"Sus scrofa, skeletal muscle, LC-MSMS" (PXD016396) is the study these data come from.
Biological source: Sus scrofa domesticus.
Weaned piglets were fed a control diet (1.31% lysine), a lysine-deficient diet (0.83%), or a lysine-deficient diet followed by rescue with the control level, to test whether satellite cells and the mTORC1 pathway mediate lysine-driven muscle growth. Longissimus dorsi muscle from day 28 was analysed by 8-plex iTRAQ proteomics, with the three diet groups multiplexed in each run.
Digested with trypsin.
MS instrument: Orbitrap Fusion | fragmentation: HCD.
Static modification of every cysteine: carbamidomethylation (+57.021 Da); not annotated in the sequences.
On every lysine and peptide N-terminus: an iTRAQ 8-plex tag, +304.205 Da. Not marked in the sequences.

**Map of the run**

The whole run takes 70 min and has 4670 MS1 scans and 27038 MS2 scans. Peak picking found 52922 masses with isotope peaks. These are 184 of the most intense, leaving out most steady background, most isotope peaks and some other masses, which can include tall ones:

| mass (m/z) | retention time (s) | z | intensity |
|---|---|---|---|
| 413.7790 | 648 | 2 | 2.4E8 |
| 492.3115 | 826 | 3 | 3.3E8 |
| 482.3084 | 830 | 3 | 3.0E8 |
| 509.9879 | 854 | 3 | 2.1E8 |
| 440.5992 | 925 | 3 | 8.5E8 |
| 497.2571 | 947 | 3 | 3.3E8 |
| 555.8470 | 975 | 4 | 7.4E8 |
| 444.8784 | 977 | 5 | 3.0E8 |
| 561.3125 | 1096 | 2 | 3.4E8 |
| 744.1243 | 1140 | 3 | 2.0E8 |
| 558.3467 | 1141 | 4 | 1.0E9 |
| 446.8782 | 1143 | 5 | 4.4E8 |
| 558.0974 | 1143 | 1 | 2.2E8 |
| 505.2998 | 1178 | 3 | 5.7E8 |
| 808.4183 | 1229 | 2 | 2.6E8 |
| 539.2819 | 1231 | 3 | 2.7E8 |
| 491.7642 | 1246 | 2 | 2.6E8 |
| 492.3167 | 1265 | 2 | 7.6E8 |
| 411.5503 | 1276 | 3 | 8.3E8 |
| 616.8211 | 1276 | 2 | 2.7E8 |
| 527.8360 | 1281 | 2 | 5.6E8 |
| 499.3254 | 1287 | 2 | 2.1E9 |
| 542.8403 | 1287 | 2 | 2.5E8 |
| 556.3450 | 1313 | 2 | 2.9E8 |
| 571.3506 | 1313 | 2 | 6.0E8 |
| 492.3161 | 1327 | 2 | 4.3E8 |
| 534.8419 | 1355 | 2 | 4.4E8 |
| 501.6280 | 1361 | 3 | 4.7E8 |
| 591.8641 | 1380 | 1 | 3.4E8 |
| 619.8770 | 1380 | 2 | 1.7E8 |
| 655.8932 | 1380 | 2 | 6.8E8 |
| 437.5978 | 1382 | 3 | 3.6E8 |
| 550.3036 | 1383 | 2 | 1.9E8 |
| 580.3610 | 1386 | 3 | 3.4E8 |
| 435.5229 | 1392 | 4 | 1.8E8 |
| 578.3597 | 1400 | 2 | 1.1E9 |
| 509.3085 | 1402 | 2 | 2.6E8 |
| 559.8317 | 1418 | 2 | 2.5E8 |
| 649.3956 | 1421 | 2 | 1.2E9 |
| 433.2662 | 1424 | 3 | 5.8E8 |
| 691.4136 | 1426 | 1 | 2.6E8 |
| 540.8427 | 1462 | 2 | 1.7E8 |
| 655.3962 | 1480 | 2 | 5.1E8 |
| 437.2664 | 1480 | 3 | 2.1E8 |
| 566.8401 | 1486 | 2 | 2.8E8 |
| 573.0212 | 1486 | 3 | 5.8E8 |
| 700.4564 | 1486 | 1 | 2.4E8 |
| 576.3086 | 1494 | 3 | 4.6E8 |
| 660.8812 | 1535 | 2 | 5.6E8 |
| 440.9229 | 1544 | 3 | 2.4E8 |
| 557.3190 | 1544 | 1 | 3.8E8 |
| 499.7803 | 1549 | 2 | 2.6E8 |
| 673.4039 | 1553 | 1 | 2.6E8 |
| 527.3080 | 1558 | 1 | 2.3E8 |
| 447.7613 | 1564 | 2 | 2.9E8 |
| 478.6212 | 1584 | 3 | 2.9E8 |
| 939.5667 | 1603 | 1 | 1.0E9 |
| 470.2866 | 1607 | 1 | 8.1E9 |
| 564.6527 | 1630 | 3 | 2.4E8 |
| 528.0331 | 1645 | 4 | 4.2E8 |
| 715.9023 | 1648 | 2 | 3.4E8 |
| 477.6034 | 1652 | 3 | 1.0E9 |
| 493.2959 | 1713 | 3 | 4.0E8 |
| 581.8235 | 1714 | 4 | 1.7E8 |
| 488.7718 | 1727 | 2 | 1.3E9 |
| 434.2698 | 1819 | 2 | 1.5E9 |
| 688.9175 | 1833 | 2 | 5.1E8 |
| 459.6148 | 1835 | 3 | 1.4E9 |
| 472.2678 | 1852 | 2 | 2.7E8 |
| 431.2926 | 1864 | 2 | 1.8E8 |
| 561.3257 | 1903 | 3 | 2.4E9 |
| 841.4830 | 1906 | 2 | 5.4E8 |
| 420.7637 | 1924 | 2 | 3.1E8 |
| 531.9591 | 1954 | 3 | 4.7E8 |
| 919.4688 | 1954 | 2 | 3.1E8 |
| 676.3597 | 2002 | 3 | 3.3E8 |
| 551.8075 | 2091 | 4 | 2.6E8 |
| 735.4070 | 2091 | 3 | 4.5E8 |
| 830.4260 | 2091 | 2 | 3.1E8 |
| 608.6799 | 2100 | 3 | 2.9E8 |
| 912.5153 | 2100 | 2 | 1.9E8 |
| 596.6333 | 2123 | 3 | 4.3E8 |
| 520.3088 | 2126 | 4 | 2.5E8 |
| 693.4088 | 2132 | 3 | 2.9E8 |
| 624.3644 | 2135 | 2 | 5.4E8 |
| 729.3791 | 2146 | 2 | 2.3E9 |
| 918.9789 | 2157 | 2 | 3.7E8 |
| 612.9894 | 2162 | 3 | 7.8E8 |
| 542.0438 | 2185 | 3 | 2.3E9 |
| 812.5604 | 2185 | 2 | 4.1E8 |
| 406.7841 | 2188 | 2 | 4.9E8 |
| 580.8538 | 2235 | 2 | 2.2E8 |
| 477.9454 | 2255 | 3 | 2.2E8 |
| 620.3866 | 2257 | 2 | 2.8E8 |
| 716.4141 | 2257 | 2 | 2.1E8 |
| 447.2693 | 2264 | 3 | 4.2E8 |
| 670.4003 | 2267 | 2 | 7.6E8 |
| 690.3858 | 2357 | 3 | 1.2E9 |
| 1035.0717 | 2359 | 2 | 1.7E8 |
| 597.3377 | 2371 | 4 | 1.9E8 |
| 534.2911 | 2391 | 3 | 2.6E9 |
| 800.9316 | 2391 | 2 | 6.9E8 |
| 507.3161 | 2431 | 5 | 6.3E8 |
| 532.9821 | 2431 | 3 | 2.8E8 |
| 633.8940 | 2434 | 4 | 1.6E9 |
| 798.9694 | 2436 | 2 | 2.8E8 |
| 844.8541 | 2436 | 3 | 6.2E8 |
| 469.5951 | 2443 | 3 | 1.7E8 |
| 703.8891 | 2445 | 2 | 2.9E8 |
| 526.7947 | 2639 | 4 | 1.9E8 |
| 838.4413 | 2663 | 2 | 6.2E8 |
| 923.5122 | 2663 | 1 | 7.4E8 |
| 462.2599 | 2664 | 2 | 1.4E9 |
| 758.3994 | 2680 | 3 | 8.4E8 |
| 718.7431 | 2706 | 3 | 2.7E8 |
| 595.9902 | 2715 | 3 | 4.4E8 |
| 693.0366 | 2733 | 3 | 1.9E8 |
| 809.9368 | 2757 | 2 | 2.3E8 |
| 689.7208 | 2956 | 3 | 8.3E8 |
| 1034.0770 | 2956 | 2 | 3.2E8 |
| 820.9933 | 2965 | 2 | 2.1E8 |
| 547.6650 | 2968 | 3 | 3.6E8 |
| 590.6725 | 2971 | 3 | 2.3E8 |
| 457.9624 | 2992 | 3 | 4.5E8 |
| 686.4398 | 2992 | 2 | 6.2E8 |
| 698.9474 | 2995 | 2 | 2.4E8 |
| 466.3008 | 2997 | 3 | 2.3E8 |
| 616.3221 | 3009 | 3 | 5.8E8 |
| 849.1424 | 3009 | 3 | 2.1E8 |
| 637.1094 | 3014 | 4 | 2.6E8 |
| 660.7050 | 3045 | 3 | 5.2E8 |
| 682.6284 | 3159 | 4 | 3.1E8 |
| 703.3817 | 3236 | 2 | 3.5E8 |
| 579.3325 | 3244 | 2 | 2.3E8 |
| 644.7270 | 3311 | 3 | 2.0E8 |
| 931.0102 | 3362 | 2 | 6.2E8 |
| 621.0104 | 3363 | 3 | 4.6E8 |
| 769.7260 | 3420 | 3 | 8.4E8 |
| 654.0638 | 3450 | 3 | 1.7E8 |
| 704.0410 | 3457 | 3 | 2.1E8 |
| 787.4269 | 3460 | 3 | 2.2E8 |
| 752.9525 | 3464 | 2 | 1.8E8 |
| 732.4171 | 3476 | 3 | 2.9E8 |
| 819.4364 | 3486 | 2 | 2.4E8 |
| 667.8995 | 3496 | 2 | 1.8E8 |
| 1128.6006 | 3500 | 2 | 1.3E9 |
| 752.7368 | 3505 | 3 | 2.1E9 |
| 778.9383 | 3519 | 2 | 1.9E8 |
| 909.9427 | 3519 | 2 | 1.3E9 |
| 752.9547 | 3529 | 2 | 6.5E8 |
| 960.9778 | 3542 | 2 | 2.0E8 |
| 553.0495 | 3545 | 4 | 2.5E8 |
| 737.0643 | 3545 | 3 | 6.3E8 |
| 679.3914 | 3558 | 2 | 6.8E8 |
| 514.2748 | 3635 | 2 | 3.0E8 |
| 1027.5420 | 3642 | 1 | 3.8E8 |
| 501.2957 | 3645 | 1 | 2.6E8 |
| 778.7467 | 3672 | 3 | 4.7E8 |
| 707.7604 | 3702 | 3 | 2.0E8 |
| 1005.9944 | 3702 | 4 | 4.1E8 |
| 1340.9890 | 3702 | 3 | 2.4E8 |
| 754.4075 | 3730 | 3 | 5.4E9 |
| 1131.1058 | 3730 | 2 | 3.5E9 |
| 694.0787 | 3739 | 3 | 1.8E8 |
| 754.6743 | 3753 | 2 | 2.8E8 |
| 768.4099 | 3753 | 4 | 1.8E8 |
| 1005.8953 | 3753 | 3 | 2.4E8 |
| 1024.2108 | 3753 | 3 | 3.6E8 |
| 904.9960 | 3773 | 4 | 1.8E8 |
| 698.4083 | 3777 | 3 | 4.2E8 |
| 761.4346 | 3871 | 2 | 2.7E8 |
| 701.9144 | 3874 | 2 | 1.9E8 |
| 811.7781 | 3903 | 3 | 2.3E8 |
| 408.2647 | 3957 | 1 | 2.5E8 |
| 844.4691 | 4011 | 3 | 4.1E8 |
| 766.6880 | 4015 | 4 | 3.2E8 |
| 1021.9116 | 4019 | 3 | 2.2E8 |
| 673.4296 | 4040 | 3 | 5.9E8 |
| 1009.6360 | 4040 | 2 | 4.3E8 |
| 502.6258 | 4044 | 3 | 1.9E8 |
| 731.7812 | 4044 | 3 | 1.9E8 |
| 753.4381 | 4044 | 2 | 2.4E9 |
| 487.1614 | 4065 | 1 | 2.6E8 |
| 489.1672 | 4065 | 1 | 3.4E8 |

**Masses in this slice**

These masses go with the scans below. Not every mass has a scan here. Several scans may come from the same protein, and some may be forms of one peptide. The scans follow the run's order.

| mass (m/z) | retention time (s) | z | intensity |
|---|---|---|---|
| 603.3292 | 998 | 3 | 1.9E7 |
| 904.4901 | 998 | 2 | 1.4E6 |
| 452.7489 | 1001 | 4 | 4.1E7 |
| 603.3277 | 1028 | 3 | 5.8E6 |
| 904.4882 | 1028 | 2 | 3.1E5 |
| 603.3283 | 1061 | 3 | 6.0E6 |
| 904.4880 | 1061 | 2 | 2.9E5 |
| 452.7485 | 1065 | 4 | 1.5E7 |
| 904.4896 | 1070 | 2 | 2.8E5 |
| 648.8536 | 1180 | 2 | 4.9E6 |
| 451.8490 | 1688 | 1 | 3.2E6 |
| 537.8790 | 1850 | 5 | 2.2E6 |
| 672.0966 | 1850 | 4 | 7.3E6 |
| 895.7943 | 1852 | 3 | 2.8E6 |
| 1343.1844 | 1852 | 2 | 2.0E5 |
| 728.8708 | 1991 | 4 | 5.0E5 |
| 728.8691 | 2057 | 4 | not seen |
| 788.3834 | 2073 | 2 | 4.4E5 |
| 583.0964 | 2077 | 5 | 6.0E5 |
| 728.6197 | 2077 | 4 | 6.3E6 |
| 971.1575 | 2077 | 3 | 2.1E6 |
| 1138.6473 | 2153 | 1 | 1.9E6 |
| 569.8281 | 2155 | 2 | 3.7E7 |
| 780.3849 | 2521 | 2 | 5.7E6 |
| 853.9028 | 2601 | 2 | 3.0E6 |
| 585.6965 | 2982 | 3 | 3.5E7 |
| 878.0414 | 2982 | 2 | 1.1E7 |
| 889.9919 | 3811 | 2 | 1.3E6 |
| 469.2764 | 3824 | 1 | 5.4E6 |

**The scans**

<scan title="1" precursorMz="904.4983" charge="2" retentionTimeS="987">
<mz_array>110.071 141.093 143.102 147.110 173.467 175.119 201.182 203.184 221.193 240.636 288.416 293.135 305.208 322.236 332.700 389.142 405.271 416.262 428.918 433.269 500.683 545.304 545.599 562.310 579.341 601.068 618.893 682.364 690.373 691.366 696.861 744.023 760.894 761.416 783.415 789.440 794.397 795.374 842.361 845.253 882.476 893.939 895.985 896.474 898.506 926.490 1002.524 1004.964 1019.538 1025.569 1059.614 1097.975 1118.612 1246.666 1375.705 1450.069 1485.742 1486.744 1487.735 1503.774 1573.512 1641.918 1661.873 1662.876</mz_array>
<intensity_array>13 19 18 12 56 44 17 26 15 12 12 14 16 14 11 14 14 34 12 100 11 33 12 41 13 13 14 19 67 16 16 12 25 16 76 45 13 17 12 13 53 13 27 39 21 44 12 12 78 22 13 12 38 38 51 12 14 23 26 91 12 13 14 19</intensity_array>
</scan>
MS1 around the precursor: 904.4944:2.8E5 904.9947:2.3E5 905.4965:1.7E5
Peak identities:
y1 175.119
y3 416.262
y4 545.304
y5 682.364
y6 783.415
y7 882.476
y8 1019.538
y9 1118.612
y10 1246.666
y11 1375.705
b1 433.269
b2 562.310
b3 690.373
b4 789.440
b5 926.490
b6 1025.569
b9 2+ 696.861
b10 2+ 760.894
a1 405.271
a5 898.506
prec-NH3 2+ 895.985
immonium H 110.071
Likeliest peptide: QEQVHVTHEQIR, probable

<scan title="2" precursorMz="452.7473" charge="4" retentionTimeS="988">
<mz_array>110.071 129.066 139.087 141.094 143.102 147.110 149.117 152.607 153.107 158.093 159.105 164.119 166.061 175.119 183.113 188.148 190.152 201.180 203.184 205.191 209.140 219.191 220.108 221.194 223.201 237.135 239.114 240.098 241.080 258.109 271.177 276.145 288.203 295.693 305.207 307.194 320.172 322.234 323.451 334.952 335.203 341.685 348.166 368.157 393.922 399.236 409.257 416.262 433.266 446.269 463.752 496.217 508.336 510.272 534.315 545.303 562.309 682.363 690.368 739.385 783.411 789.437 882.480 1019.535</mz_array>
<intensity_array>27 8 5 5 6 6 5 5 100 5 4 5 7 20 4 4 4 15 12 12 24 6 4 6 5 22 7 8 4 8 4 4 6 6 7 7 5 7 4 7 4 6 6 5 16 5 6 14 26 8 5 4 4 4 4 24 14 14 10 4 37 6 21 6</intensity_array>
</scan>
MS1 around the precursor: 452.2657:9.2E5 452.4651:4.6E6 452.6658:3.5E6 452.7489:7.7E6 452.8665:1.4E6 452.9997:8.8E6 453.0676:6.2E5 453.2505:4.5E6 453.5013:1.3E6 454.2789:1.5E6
The same neutral mass as scan 1, in a different charge state and at about the same time. Recurring here: that scan's b4, y1, y3, y4, y5, y6, y7 and y8.
Peak identities:
y1 175.119
y2 288.203
y3 416.262
y4 545.303
y5 682.363
y5 2+ 341.685
y6 783.411
y7 882.480
y8 1019.535
y8 2+ 510.272
b1 433.266
b2 562.309
b3 690.368
b4 789.437
b5 2+ 463.752
y1-NH3 158.093
y2-NH3 271.177
y3-NH3 399.236
a2 534.315
internal-THE 368.157
internal-THEQ 496.217
immonium H 110.071
Likeliest peptide: QEQVHVTHEQIR, secure

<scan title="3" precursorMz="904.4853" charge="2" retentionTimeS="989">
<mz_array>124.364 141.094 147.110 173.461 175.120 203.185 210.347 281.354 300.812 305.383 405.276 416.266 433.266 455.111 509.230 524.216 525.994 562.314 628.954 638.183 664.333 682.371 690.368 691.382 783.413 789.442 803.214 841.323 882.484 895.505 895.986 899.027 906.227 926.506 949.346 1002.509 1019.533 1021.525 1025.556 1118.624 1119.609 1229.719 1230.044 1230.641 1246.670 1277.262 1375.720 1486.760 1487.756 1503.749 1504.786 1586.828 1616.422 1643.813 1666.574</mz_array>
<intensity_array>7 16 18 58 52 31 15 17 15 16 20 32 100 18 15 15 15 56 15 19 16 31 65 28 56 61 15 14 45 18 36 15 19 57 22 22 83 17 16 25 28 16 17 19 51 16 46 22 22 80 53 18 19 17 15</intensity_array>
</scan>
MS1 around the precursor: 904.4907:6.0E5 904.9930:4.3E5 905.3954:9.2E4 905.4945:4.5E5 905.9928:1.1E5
Same neutral mass as scan 2, at another charge and at about the same time. Shared peaks include scan 2's b3, b4, y1, y3, y5, y6, y7 and y8.
Peak identities:
y1 175.120
y3 416.266
y5 682.371
y6 783.413
y7 882.484
y8 1019.533
y9 1118.624
y10 1246.670
y11 1375.720
b1 433.266
b2 562.314
b3 690.368
b4 789.442
b5 926.506
b6 1025.556
y8-NH3 1002.509
b10-NH3 1503.749
a1 405.276
prec-NH3 2+ 895.986
Likeliest peptide: QEQVHVTHEQIR, secure

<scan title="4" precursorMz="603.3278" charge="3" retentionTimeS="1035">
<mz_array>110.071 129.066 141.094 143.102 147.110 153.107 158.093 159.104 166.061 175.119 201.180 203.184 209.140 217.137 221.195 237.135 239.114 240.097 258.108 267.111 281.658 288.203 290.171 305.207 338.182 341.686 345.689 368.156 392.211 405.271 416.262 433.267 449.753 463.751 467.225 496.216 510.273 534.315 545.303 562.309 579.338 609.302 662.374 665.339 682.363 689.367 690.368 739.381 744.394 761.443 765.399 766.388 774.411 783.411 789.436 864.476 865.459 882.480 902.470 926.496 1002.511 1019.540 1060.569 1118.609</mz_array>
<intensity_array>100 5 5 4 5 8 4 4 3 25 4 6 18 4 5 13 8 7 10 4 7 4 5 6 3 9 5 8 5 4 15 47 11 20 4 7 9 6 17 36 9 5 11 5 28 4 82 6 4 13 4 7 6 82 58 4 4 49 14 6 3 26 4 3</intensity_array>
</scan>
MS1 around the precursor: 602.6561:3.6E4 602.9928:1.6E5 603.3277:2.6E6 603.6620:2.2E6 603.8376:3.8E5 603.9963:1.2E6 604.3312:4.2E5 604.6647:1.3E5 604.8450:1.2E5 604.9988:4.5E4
Same neutral mass as scan 2, at another charge. The peaks in common include that scan's y3, y4, y5, y5 2+, y6, y7, y8 and y8 2+.
Peak identities:
y1 175.119
y2 288.203
y3 416.262
y4 545.303
y5 682.363
y5 2+ 341.686
y6 783.411
y6 2+ 392.211
y7 882.480
y8 1019.540
y8 2+ 510.273
y9 1118.609
b1 433.267
b2 562.309
b3 690.368
b4 789.436
b5 926.496
b5 2+ 463.751
y1-NH3 158.093
y5-NH3 665.339
y6-H2O 765.399
y6-NH3 766.388
y7-H2O 864.476
y7-NH3 865.459
y8-NH3 1002.511
a1 405.271
a2 534.315
a3 662.374
a4 761.443
internal-VH-CO 209.140
internal-VH 237.135
internal-TH 239.114
internal-EQ-H2O 240.097
internal-EQ 258.108
internal-HE 267.111
internal-HVT 338.182
internal-THE 368.156
internal-VTHE 467.225
internal-THEQ 496.216
immonium H 110.071
Likeliest peptide: QEQVHVTHEQIR, secure

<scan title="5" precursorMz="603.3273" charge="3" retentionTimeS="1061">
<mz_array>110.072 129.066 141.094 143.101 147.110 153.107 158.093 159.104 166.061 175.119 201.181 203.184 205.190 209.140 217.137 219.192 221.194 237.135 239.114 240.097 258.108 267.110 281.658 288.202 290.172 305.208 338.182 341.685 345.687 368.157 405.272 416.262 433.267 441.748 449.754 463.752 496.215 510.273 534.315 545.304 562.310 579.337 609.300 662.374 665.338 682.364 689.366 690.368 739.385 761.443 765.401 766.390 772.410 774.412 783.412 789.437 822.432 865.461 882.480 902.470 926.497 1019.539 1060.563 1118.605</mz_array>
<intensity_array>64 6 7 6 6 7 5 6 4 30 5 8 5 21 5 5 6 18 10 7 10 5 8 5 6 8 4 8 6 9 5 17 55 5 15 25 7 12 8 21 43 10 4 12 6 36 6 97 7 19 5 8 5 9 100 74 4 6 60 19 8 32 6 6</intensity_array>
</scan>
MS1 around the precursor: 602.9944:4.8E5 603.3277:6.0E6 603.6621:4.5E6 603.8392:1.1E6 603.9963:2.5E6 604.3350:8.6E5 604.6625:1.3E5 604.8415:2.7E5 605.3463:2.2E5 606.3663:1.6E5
The same neutral mass as scan 2, in a different charge state. The peaks in common include scan 2's y3, y4, y5, y5 2+, y6, y7, y8 and y8 2+.
Peak identities:
y1 175.119
y2 288.202
y3 416.262
y4 545.304
y5 682.364
y5 2+ 341.685
y6 783.412
y7 882.480
y7 2+ 441.748
y8 1019.539
y8 2+ 510.273
y9 1118.605
b1 433.267
b2 562.310
b3 690.368
b4 789.437
b5 926.497
b5 2+ 463.752
y1-NH3 158.093
y5-NH3 665.338
y6-H2O 765.401
y6-NH3 766.390
y7-NH3 865.461
b4-NH3 772.410
a1 405.272
a2 534.315
a3 662.374
a4 761.443
internal-VH-CO 209.140
internal-VH 237.135
internal-TH 239.114
internal-EQ-H2O 240.097
internal-EQ 258.108
internal-HE 267.110
internal-HVT 338.182
internal-THE 368.157
internal-THEQ 496.215
immonium H 110.072
Likeliest peptide: QEQVHVTHEQIR, secure

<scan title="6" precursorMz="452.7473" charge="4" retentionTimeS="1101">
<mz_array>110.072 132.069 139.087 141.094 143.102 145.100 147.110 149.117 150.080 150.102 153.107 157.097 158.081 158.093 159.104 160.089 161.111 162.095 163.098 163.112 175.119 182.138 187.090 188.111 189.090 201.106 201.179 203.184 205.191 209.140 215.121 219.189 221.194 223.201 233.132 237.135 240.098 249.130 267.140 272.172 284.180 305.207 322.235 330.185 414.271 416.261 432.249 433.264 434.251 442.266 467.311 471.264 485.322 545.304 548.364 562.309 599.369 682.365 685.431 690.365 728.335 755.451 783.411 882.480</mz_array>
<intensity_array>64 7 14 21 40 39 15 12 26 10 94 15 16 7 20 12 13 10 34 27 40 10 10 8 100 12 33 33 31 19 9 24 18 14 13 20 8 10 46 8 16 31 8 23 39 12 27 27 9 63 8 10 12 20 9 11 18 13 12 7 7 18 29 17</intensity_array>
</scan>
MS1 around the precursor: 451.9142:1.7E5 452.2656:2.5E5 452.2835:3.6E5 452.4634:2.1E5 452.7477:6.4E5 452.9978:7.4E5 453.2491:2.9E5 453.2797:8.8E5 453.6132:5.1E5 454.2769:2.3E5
The same precursor as scan 2, but 2 min later. Shared peaks include that scan's b2, b3, y1, y3, y4, y5, y6 and y7.
Peak identities:
y1 175.119
y3 416.261
y4 545.304
y5 682.365
y6 783.411
y7 882.480
b2 562.309
b3 690.365
y1-NH3 158.093
immonium H 110.072
Likeliest peptide: QEQVHVTHEQIR, secure

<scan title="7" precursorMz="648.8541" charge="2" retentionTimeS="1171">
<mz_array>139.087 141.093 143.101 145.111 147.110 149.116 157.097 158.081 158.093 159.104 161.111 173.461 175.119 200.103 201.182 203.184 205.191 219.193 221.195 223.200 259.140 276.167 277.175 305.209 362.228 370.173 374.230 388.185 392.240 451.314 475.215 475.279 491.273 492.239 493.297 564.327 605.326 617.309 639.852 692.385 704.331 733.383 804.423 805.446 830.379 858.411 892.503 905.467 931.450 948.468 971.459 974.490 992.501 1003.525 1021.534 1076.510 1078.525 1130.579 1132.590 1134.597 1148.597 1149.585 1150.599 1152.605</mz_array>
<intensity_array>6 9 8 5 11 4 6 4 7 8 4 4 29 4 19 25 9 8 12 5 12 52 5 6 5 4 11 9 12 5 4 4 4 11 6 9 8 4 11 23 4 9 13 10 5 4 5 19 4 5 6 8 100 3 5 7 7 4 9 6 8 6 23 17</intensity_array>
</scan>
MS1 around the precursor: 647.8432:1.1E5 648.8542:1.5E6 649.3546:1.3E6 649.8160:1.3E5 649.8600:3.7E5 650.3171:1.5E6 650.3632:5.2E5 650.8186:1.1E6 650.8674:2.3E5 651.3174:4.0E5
Peak identities:
y1 175.119
y2 276.167
y4 492.239
y5 605.326
y6 733.383
y7 804.423
y8 905.467
b1 392.240
b2 493.297
b3 564.327
b4 692.385
b6 892.503
b7 1021.534
y1-NH3 158.093
y2-NH3 259.140
y3-NH3 388.185
y4-NH3 475.215
b2-H2O 475.279
b7-H2O 1003.525
prec-H2O 2+ 639.852
Likeliest peptide: STAQISETR, secure

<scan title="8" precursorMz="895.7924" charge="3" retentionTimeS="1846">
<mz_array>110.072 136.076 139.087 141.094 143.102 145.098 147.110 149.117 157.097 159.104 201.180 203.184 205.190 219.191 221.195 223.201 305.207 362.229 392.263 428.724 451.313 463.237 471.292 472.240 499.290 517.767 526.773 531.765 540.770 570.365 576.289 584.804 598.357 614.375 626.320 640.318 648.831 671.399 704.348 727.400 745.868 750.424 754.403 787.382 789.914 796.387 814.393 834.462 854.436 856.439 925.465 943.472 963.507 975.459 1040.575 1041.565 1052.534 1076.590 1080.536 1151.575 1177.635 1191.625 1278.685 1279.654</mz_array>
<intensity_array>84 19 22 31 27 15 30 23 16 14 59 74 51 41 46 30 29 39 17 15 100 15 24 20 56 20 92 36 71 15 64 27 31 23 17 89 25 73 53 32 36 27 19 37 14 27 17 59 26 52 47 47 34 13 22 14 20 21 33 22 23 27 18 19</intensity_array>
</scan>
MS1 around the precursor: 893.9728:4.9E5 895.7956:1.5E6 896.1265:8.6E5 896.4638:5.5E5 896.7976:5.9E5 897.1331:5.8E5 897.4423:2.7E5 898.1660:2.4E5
Peak identities:
y1 451.313
y2 614.375
y3 671.399
y4 834.462
y5 963.507
y6 1076.590
y7 1177.635
y8 1278.685
b1 362.229
b2 499.290
b3 598.357
b4 727.400
b5 856.439
b5 2+ 428.724
b6 943.472
b6 2+ 472.240
b7 1080.536
b7 2+ 540.770
b8 1151.575
b8 2+ 576.289
b9 2+ 640.318
b10 2+ 704.348
b6-H2O 925.465
b6-H2O 2+ 463.237
b7-H2O 2+ 531.765
b11-H2O 2+ 745.868
b12-H2O 2+ 796.387
a2 471.292
a3 570.365
a7 1052.534
immonium H 110.072
immonium Y 136.076
Likeliest peptide: GHVEESHAQQTTLEYGYK, secure

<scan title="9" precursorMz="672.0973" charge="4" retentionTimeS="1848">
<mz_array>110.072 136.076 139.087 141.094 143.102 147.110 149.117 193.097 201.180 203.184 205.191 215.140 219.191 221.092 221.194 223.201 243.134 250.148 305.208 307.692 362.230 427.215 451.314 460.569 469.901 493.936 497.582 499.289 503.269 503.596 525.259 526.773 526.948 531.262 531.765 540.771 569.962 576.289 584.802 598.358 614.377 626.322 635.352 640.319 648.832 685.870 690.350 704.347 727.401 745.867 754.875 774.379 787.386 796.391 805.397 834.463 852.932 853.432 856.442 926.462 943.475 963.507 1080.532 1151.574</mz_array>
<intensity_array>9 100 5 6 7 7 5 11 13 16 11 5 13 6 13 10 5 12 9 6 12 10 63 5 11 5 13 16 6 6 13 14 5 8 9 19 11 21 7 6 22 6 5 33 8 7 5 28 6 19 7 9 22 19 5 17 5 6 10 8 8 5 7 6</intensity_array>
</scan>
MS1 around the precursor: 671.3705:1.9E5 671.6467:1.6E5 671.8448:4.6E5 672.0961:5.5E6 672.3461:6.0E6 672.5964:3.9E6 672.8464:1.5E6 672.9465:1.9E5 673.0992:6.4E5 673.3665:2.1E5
Same neutral mass as scan 8, in a different charge state and at about the same time. Recurring here: scan 8's b8, b8 2+, b9 2+, b10 2+, y1, y2, y4 and y5.
Peak identities:
y1 451.314
y2 614.377
y2 2+ 307.692
y4 834.463
y5 963.507
b1 362.230
b2 499.289
b2 2+ 250.148
b3 598.358
b4 727.401
b5 856.442
b6 943.475
b7 1080.532
b7 2+ 540.771
b8 1151.574
b8 2+ 576.289
b9 2+ 640.319
b9 3+ 427.215
b10 2+ 704.347
b10 3+ 469.901
b11 2+ 754.875
b12 2+ 805.397
b14 2+ 926.462
b7-H2O 2+ 531.765
b11-H2O 2+ 745.867
b12-H2O 2+ 796.391
b13-H2O 2+ 852.932
b13-NH3 2+ 853.432
internal-YG-CO 193.097
internal-TL 215.140
internal-YG 221.092
internal-LE 243.134
immonium H 110.072
immonium Y 136.076
Likeliest peptide: GHVEESHAQQTTLEYGYK, secure

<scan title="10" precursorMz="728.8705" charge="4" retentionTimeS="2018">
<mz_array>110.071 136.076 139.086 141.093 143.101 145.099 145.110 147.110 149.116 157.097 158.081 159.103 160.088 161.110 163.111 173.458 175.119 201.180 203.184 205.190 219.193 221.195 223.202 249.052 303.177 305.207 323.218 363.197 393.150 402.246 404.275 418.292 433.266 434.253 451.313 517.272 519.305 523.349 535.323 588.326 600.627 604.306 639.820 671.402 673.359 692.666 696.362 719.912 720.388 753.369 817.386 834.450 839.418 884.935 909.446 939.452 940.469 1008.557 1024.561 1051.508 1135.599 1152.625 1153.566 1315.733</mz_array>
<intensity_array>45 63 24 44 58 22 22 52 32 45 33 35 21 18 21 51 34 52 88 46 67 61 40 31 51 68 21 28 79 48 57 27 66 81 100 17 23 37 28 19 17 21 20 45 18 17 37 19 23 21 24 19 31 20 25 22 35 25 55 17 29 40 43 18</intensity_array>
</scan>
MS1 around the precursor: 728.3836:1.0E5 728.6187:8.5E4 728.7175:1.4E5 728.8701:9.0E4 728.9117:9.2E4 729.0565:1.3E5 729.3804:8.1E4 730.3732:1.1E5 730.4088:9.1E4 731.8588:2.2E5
Peak identities:
y1 451.313
y3 671.402
y4 834.450
b1 434.253
b3 588.326
b4 2+ 363.197
b11 2+ 753.369
b12 2+ 817.386
y17-H2O 2+ 1153.566
b14-H2O 2+ 909.446
immonium H 110.071
immonium Y 136.076
Likeliest peptide: EPGHVEESHAQQTTLEYGYK via the M+1 peak, probable

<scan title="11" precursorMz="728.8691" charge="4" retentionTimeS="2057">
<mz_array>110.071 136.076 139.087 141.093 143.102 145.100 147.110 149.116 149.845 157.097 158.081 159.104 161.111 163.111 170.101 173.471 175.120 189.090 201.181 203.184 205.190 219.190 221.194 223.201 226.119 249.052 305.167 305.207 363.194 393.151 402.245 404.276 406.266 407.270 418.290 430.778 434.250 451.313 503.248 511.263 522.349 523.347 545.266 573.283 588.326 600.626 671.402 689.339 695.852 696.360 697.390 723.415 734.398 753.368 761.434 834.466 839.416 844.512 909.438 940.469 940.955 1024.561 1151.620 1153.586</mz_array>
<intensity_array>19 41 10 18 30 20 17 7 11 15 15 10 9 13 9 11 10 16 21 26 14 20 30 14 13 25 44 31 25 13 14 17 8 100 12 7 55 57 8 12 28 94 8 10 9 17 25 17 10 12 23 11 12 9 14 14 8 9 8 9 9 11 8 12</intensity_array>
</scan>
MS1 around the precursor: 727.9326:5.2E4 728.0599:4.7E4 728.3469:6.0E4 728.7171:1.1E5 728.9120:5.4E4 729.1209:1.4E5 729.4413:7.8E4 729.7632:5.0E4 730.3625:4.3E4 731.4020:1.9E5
Peak identities:
y1 451.313
y3 671.402
y4 834.466
b1 434.250
b3 588.326
b4 2+ 363.194
b10 2+ 689.339
b11 2+ 753.368
b12 3+ 545.266
y17-H2O 2+ 1153.586
b14-H2O 2+ 909.438
a1 406.266
immonium H 110.071
immonium Y 136.076
Likeliest peptide: EPGHVEESHAQQTTLEYGYK via the M+1 peak, probable

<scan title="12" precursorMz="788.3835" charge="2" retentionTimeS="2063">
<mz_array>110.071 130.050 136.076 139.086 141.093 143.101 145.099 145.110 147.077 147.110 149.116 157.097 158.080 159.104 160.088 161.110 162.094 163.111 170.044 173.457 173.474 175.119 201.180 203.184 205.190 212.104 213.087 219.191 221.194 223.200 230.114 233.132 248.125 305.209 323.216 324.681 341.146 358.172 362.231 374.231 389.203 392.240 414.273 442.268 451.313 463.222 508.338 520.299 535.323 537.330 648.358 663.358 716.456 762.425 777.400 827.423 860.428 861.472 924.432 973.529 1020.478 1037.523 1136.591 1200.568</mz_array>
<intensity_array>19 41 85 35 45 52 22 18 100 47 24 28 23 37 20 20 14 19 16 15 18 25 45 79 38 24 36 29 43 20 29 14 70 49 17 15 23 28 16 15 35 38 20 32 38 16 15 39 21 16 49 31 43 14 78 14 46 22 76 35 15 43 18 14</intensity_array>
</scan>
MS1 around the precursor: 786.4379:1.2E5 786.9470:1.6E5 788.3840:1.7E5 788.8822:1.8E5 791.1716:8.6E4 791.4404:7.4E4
Peak identities:
y1 147.077
y2 248.125
b1 392.240
b2 520.299
b3 648.358
b4 777.400
b5 924.432
b6 1037.523
b7 1200.568
y1-NH3 130.050
y2-H2O 230.114
y3-H2O 358.172
b6-NH3 1020.478
immonium Y 136.076
cleaved tag 305.209
Likeliest peptide: SQQEM(+15.99)LYQTQ, secure

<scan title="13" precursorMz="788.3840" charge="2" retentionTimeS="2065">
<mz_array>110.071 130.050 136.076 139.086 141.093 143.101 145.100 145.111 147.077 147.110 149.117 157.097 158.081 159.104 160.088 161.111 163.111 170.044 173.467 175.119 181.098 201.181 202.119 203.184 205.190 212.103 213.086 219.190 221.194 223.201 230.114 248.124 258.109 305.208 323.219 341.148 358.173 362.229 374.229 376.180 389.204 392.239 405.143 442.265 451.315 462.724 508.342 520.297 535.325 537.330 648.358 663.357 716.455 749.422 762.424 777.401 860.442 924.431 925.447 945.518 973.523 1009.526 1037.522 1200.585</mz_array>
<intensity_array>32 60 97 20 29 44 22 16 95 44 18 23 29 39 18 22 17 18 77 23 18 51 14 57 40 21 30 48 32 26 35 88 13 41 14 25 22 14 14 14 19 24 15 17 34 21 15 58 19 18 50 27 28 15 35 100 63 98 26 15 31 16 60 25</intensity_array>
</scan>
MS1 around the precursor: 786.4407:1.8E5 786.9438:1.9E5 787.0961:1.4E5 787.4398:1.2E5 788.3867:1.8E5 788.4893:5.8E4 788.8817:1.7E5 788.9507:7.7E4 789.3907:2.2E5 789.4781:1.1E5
The same precursor as scan 12 and at about the same time. Shared peaks include that scan's b2, b3, b4, b5, b6, b7, y1 and y2.
Peak identities:
y1 147.077
y2 248.124
y3 376.180
b1 392.239
b2 520.297
b3 648.358
b4 777.401
b5 924.431
b6 1037.522
b7 1200.585
y1-NH3 130.050
y2-H2O 230.114
y3-H2O 358.173
b5-CH4SO 860.442
b6-CH4SO 973.523
a6 1009.526
internal-QEM(+15.99) 405.143
immonium Y 136.076
Likeliest peptide: SQQEM(+15.99)LYQTQ, secure

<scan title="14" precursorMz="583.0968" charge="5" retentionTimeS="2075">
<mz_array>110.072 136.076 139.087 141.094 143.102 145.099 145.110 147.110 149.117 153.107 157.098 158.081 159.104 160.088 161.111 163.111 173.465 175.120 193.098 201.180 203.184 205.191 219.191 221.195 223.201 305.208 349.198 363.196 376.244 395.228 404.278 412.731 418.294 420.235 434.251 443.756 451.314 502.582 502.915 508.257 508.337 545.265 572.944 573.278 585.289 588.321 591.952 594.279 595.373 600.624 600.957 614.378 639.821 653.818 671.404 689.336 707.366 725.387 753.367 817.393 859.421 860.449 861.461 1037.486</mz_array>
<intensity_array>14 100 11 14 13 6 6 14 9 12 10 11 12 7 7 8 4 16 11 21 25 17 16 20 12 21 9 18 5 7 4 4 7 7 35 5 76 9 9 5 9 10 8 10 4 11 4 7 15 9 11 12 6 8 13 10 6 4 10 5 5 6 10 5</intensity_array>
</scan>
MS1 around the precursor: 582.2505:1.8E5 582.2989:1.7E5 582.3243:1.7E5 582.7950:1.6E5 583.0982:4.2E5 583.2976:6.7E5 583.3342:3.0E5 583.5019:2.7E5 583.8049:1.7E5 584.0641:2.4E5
Compared with scan 9, the neutral mass is about 226.09 Da heavier. The peaks in common include that scan's y1 and y2. Shifted by that mass, divided by the ion's charge: scan 9's b2 to 725.387 (b4 here), b2 2+ to 363.196 (b4 2+ here), b7 2+ to 653.818 (b9 2+ here), b8 2+ to 689.336 (b10 2+ here), b9 2+ to 753.367 (b11 2+ here).
Peak identities:
y1 451.314
y2 614.378
y3 671.404
b1 434.251
b4 725.387
b4 2+ 363.196
b5 2+ 412.731
b8 2+ 585.289
b9 2+ 653.818
b10 2+ 689.336
b11 2+ 753.367
b11 3+ 502.582
b12 2+ 817.393
b12 3+ 545.265
immonium H 110.072
immonium Y 136.076
b11 3+ isotope 502.915
Likeliest peptide: EPGHVEESHAQQTTLEYGYK, secure

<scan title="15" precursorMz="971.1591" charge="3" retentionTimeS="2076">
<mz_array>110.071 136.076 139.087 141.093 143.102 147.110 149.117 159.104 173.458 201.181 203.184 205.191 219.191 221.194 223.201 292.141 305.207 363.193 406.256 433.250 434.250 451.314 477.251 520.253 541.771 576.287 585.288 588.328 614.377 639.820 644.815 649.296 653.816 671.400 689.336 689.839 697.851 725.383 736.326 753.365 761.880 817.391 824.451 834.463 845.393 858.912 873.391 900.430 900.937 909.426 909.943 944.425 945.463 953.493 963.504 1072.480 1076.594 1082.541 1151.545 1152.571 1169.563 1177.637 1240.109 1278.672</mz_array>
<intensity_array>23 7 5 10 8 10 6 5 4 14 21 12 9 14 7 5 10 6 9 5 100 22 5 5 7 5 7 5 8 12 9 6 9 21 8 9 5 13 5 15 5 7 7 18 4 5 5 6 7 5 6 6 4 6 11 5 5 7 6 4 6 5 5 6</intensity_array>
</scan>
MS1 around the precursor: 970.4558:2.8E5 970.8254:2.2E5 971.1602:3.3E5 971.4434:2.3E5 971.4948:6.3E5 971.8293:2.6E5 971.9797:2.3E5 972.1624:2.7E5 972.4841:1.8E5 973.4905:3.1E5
Same neutral mass as scan 14, in a different charge state and at about the same time. Recurring here: scan 14's b8 2+, b9 2+, b10 2+, b11 2+, b12 2+, y1, y2 and y3.
Peak identities:
y1 451.314
y2 614.377
y3 671.400
y4 834.463
y5 963.504
y6 1076.594
y7 1177.637
y8 1278.672
b1 434.250
b3 588.328
b4 725.383
b4 2+ 363.193
b5 824.451
b6 953.493
b6 2+ 477.251
b7 1082.541
b7 2+ 541.771
b8 1169.563
b8 2+ 585.288
b9 2+ 653.816
b10 2+ 689.336
b11 2+ 753.365
b12 2+ 817.391
b8-H2O 1151.545
b8-H2O 2+ 576.287
b9-H2O 2+ 644.815
b13-H2O 2+ 858.912
b14-H2O 2+ 909.426
a1 406.256
internal-PGH 292.141
immonium H 110.071
immonium Y 136.076
b10 2+ isotope 689.839
Likeliest peptide: EPGHVEESHAQQTTLEYGYK, secure

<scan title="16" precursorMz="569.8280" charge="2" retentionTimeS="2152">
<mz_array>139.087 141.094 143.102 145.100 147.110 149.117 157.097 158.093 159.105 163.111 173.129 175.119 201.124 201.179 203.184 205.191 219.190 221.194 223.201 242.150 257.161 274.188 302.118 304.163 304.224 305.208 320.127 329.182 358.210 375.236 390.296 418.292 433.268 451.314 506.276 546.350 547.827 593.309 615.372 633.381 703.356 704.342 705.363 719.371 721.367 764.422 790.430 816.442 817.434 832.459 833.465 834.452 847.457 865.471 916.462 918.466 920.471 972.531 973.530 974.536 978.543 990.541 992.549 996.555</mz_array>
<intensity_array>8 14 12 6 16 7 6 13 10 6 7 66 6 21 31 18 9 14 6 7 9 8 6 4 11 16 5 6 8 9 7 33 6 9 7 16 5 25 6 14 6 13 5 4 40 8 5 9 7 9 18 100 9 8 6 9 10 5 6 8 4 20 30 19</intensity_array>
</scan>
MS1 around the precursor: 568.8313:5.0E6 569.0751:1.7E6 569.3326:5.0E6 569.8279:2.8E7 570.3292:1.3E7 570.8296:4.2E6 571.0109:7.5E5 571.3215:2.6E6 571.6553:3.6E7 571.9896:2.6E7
Peak identities:
y1 175.119
y2 274.188
y3 375.236
y4 506.276
y5 593.309
y6 721.367
b1 418.292
b2 546.350
b3 633.381
b4 764.422
b5 865.471
y1-NH3 158.093
y2-NH3 257.161
y3-NH3 358.210
y6-H2O 703.356
y6-NH3 704.342
b3-H2O 615.372
b5-H2O 847.457
internal-SMT-H2O 302.118
internal-SMT 320.127
Likeliest peptide: LQSMTVR, secure

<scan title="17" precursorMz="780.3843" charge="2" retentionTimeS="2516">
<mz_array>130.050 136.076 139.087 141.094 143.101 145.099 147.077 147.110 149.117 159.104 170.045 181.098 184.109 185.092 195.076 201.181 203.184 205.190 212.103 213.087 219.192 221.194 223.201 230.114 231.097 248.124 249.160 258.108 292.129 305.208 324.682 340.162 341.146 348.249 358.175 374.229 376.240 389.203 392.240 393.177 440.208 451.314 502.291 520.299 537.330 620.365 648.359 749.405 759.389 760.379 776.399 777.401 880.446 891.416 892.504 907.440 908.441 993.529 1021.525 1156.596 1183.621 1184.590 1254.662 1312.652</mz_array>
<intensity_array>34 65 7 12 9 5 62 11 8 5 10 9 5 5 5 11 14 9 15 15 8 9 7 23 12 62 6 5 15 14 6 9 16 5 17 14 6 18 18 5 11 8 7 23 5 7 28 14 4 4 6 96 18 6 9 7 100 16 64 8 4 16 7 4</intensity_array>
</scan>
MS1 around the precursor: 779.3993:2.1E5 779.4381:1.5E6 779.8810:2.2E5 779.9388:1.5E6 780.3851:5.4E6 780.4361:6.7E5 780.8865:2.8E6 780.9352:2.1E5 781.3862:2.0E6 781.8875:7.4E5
Relative to scan 12, the neutral mass is about 16.00 Da lighter. Shared peaks include scan 12's b1, b2, b3, b4, y1 and y2. Shifted by that mass: scan 12's b5 to 908.441, b6 to 1021.525, b7 to 1184.590.
Peak identities:
y1 147.077
y2 248.124
b1 392.240
b2 520.299
b3 648.359
b4 777.401
b5 908.441
b6 1021.525
b7 1184.590
b8 1312.652
y1-NH3 130.050
y2-H2O 230.114
y2-NH3 231.097
y3-H2O 358.175
b2-H2O 502.291
b4-H2O 759.389
b4-NH3 760.379
b5-NH3 891.416
a3 620.365
a4 749.405
a5 880.446
a6 993.529
a7 1156.596
internal-QE 258.108
internal-YQ 292.129
internal-YQT 393.177
immonium Y 136.076
Likeliest peptide: SQQEMLYQTQ, secure

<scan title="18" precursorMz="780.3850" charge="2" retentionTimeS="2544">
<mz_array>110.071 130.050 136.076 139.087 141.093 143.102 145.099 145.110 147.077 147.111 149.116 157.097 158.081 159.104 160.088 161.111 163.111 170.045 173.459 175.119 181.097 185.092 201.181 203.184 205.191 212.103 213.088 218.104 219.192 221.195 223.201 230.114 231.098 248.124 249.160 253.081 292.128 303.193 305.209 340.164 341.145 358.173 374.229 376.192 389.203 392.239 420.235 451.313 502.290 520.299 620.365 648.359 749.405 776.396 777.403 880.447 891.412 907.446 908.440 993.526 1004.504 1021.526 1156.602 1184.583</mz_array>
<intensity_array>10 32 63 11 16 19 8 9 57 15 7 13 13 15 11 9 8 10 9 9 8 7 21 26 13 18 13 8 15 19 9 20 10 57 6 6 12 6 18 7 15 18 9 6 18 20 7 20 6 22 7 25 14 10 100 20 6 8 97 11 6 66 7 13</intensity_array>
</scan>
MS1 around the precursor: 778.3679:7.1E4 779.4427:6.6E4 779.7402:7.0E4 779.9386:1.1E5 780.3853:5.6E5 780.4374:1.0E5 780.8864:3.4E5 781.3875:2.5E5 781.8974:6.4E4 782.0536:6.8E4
The same precursor as scan 17 and at about the same time. Recurring here: that scan's b2, b3, b4, b5, b6, b7, y1 and y2.
Peak identities:
y1 147.077
y2 248.124
b1 392.239
b2 520.299
b3 648.359
b4 777.403
b5 908.440
b6 1021.526
b7 1184.583
y1-NH3 130.050
y2-H2O 230.114
y2-NH3 231.098
y3-H2O 358.173
b2-H2O 502.290
b5-NH3 891.412
b6-NH3 1004.504
a3 620.365
a4 749.405
a5 880.447
a6 993.526
internal-YQ 292.128
immonium Y 136.076
cleaved tag 305.209
Likeliest peptide: SQQEMLYQTQ, secure

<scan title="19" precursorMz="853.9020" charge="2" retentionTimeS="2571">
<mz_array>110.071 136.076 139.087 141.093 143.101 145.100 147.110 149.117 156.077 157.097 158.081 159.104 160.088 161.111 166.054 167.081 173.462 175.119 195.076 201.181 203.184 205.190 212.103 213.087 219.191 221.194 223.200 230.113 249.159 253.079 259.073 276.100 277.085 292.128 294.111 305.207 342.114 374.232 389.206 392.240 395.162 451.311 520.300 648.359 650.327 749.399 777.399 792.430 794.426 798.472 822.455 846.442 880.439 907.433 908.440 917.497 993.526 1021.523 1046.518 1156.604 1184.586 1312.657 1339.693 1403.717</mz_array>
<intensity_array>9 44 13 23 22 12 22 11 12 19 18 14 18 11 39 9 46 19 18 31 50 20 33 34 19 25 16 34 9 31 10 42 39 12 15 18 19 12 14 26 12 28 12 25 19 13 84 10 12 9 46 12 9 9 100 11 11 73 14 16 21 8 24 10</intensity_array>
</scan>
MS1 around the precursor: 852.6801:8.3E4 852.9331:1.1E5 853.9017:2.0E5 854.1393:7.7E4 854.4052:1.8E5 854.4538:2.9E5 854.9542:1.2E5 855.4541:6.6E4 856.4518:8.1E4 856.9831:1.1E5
Against scan 13, the neutral mass is about 131.04 Da heavier. The peaks in common include that scan's b1, b2, b3 and b4.
Peak identities:
y1 166.054
y2 294.111
y3 395.162
b1 392.240
b2 520.300
b3 648.359
b4 777.399
b5 908.440
b6 1021.523
b7 1184.586
b8 1312.657
y2-CH4SO 230.113
y2-H2O 276.100
y2-NH3 277.085
a6 993.526
immonium Y 136.076
Likeliest peptide: SQQEMLYQTQM(+15.99), secure

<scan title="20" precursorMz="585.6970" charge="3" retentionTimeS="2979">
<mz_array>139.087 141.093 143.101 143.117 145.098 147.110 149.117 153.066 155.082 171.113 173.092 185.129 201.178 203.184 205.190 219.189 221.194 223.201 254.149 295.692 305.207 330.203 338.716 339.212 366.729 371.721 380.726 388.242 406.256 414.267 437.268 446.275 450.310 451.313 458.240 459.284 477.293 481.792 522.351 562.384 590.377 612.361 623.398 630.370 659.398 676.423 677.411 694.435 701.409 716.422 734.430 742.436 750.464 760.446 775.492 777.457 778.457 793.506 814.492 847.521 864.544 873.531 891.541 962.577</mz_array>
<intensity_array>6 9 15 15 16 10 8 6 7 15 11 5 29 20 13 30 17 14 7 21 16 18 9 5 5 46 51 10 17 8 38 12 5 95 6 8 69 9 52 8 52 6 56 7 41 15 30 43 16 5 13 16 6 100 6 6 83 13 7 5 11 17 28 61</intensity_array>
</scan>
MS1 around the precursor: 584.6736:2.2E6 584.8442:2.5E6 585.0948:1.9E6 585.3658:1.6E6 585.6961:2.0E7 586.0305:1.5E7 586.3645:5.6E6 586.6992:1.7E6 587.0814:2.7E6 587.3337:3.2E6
Peak identities:
y1 451.313
y2 522.351
y3 623.398
y4 694.435
y5 793.506
y6 864.544
b1 406.256
b2 477.293
b3 590.377
b4 677.411
b5 778.457
b6 891.541
b7 962.577
y4-H2O 676.423
y4-H2O 2+ 338.716
y4-NH3 2+ 339.212
y5-H2O 775.492
y6-NH3 847.521
b2-H2O 459.284
b4-H2O 659.398
b5-H2O 760.446
b6-H2O 873.531
a3 562.384
a5 750.464
internal-AV-CO 143.117
internal-AT-H2O 155.082
internal-AV 171.113
internal-AT 173.092
internal-AL 185.129
Likeliest peptide: TALSTIAVATAK, secure

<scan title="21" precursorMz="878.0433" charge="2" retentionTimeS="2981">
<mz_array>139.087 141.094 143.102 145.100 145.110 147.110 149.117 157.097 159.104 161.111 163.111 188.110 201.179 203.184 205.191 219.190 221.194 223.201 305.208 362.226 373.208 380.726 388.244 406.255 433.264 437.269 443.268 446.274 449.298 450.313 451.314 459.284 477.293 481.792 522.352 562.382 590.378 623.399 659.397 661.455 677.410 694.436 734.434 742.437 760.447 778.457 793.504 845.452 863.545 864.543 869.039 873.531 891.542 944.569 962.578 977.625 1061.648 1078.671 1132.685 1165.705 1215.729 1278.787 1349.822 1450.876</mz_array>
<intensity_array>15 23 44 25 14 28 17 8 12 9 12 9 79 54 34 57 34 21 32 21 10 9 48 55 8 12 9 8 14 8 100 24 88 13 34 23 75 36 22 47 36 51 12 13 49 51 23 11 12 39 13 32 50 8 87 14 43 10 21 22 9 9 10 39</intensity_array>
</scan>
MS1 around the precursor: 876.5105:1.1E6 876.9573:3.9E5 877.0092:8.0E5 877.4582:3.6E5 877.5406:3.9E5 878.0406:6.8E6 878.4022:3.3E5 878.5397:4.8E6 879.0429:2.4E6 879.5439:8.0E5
The same neutral mass as scan 20, in a different charge state and at about the same time. Recurring here: that scan's b6, b7, y1, y2, y3, y4, y5 and y6.
Peak identities:
y1 451.314
y2 522.352
y3 623.399
y4 694.436
y5 793.504
y6 864.543
y7 977.625
y8 1078.671
y9 1165.705
y10 1278.787
y11 1349.822
b1 406.255
b2 477.293
b3 590.378
b4 677.410
b5 778.457
b6 891.542
b7 962.578
b8 1061.648
b9 1132.685
b2-H2O 459.284
b4-H2O 659.397
b5-H2O 760.447
b6-H2O 873.531
b7-H2O 944.569
a2 449.298
a3 562.382
a6 863.545
prec-H2O 2+ 869.039
internal-ALST 373.208
Likeliest peptide: TALSTIAVATAK, secure

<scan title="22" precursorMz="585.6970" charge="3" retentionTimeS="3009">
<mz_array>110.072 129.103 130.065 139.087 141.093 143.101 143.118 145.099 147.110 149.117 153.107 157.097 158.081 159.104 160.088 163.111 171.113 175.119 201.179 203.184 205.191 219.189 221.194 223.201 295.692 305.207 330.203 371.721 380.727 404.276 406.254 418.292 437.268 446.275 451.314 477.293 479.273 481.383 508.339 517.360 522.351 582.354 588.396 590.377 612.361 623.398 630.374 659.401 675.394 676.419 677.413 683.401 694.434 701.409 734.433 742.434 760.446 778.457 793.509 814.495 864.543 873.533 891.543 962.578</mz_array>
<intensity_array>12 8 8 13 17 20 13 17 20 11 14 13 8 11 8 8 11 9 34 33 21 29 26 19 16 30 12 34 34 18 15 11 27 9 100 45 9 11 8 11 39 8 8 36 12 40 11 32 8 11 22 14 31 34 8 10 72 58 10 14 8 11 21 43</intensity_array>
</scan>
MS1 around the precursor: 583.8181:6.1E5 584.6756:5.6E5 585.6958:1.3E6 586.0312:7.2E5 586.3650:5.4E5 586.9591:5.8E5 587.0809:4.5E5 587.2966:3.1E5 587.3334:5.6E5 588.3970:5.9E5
Same precursor as scan 20. The peaks in common include scan 20's b6, b7, y1, y2, y3, y4, y5 and y6.
Peak identities:
y1 451.314
y2 522.351
y3 623.398
y4 694.434
y5 793.509
y6 864.543
b1 406.254
b2 477.293
b3 590.377
b4 677.413
b5 778.457
b6 891.543
b7 962.578
y4-H2O 676.419
b4-H2O 659.401
b5-H2O 760.446
b6-H2O 873.533
internal-AV-CO 143.118
internal-AV 171.113
Likeliest peptide: TALSTIAVATAK, secure

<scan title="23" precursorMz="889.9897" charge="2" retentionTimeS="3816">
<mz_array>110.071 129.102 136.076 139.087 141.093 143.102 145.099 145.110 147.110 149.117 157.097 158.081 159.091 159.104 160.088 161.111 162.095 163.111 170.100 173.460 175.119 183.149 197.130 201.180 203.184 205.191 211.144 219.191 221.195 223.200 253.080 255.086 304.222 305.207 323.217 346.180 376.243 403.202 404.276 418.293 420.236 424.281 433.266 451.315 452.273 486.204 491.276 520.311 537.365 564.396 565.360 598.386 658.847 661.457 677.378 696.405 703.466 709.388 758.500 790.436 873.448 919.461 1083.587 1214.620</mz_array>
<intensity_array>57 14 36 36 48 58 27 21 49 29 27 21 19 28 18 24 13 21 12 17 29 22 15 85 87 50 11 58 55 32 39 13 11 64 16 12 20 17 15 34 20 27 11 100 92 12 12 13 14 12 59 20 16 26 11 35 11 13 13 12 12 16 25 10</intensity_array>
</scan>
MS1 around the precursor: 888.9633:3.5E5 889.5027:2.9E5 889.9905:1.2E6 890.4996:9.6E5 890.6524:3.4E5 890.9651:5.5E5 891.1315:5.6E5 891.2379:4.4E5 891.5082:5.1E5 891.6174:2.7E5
Peak identities:
y1 451.315
y2 598.386
y4 873.448
y6 1083.587
y7 1214.620
b1 452.273
b2 565.360
b3 696.405
a1 424.281
a2 537.365
internal-PICD 486.204
Likeliest peptide: FIMPICDFK, favoured

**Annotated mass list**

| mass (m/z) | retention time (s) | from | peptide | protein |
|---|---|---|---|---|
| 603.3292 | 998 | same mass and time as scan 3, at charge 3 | QEQVHVTHEQIR | Titin (A0A8D0VAN1) |
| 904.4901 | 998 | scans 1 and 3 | QEQVHVTHEQIR | Titin (A0A8D0VAN1) |
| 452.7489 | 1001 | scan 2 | QEQVHVTHEQIR | Titin (A0A8D0VAN1) |
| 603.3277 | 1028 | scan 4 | QEQVHVTHEQIR | Titin (A0A8D0VAN1) |
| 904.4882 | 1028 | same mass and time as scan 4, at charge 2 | QEQVHVTHEQIR | Titin (A0A8D0VAN1) |
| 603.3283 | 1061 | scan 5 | QEQVHVTHEQIR | Titin (A0A8D0VAN1) |
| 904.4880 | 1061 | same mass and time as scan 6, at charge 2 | QEQVHVTHEQIR | Titin (A0A8D0VAN1) |
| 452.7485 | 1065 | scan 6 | QEQVHVTHEQIR | Titin (A0A8D0VAN1) |
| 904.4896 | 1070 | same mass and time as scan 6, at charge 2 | QEQVHVTHEQIR | Titin (A0A8D0VAN1) |
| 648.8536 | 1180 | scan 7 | STAQISETR | Titin (A0A8D0VAN1) |
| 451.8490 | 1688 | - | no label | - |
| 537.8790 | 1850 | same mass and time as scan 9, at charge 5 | GHVEESHAQQTTLEYGYK | Titin (A0A8D0VAN1) |
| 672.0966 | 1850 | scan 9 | GHVEESHAQQTTLEYGYK | Titin (A0A8D0VAN1) |
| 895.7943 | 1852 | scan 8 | GHVEESHAQQTTLEYGYK | Titin (A0A8D0VAN1) |
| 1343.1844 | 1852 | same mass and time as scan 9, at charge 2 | GHVEESHAQQTTLEYGYK | Titin (A0A8D0VAN1) |
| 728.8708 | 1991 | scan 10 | EPGHVEESHAQQTTLEYGYK via the M+1 peak | Titin (A0A8D0VAN1) |
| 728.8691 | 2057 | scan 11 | EPGHVEESHAQQTTLEYGYK via the M+1 peak | Titin (A0A8D0VAN1) |
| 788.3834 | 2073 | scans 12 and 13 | SQQEM(+15.99)LYQTQ | Titin (A0A8D0VAN1) |
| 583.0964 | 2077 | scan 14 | EPGHVEESHAQQTTLEYGYK | Titin (A0A8D0VAN1) |
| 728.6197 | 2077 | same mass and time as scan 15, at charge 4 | EPGHVEESHAQQTTLEYGYK | Titin (A0A8D0VAN1) |
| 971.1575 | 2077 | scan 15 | EPGHVEESHAQQTTLEYGYK | Titin (A0A8D0VAN1) |
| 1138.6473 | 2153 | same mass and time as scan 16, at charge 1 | LQSMTVR | Titin (A0A8D0VAN1) |
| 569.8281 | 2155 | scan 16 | LQSMTVR | Titin (A0A8D0VAN1) |
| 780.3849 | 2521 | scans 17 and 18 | SQQEMLYQTQ | Titin (A0A8D0VAN1) |
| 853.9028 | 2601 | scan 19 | SQQEMLYQTQM(+15.99) | Titin (A0A8D0VAN1) |
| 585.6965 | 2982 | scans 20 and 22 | TALSTIAVATAK | Titin (A0A8D0VAN1) |
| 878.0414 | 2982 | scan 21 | TALSTIAVATAK | Titin (A0A8D0VAN1) |
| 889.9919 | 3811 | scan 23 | FIMPICDFK (uncertain) | a variant or close relative of Titin (A0A8D0VAN1), if the peptide is right |
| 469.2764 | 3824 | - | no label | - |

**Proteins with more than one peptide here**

- Scans 1, 2, 3, 4, 5, 6, 7, 8, 9, 10, 11, 12, 13, 14, 15, 16, 17, 18, 19, 20, 21 and 22: 8 peptides of Titin (A0A8D0VAN1). These scans cover residues 110-116, 209-217, 491-502, 598-609, 663-682 and 1127-1137 of its 26898 residues. Scan 23 may belong here too.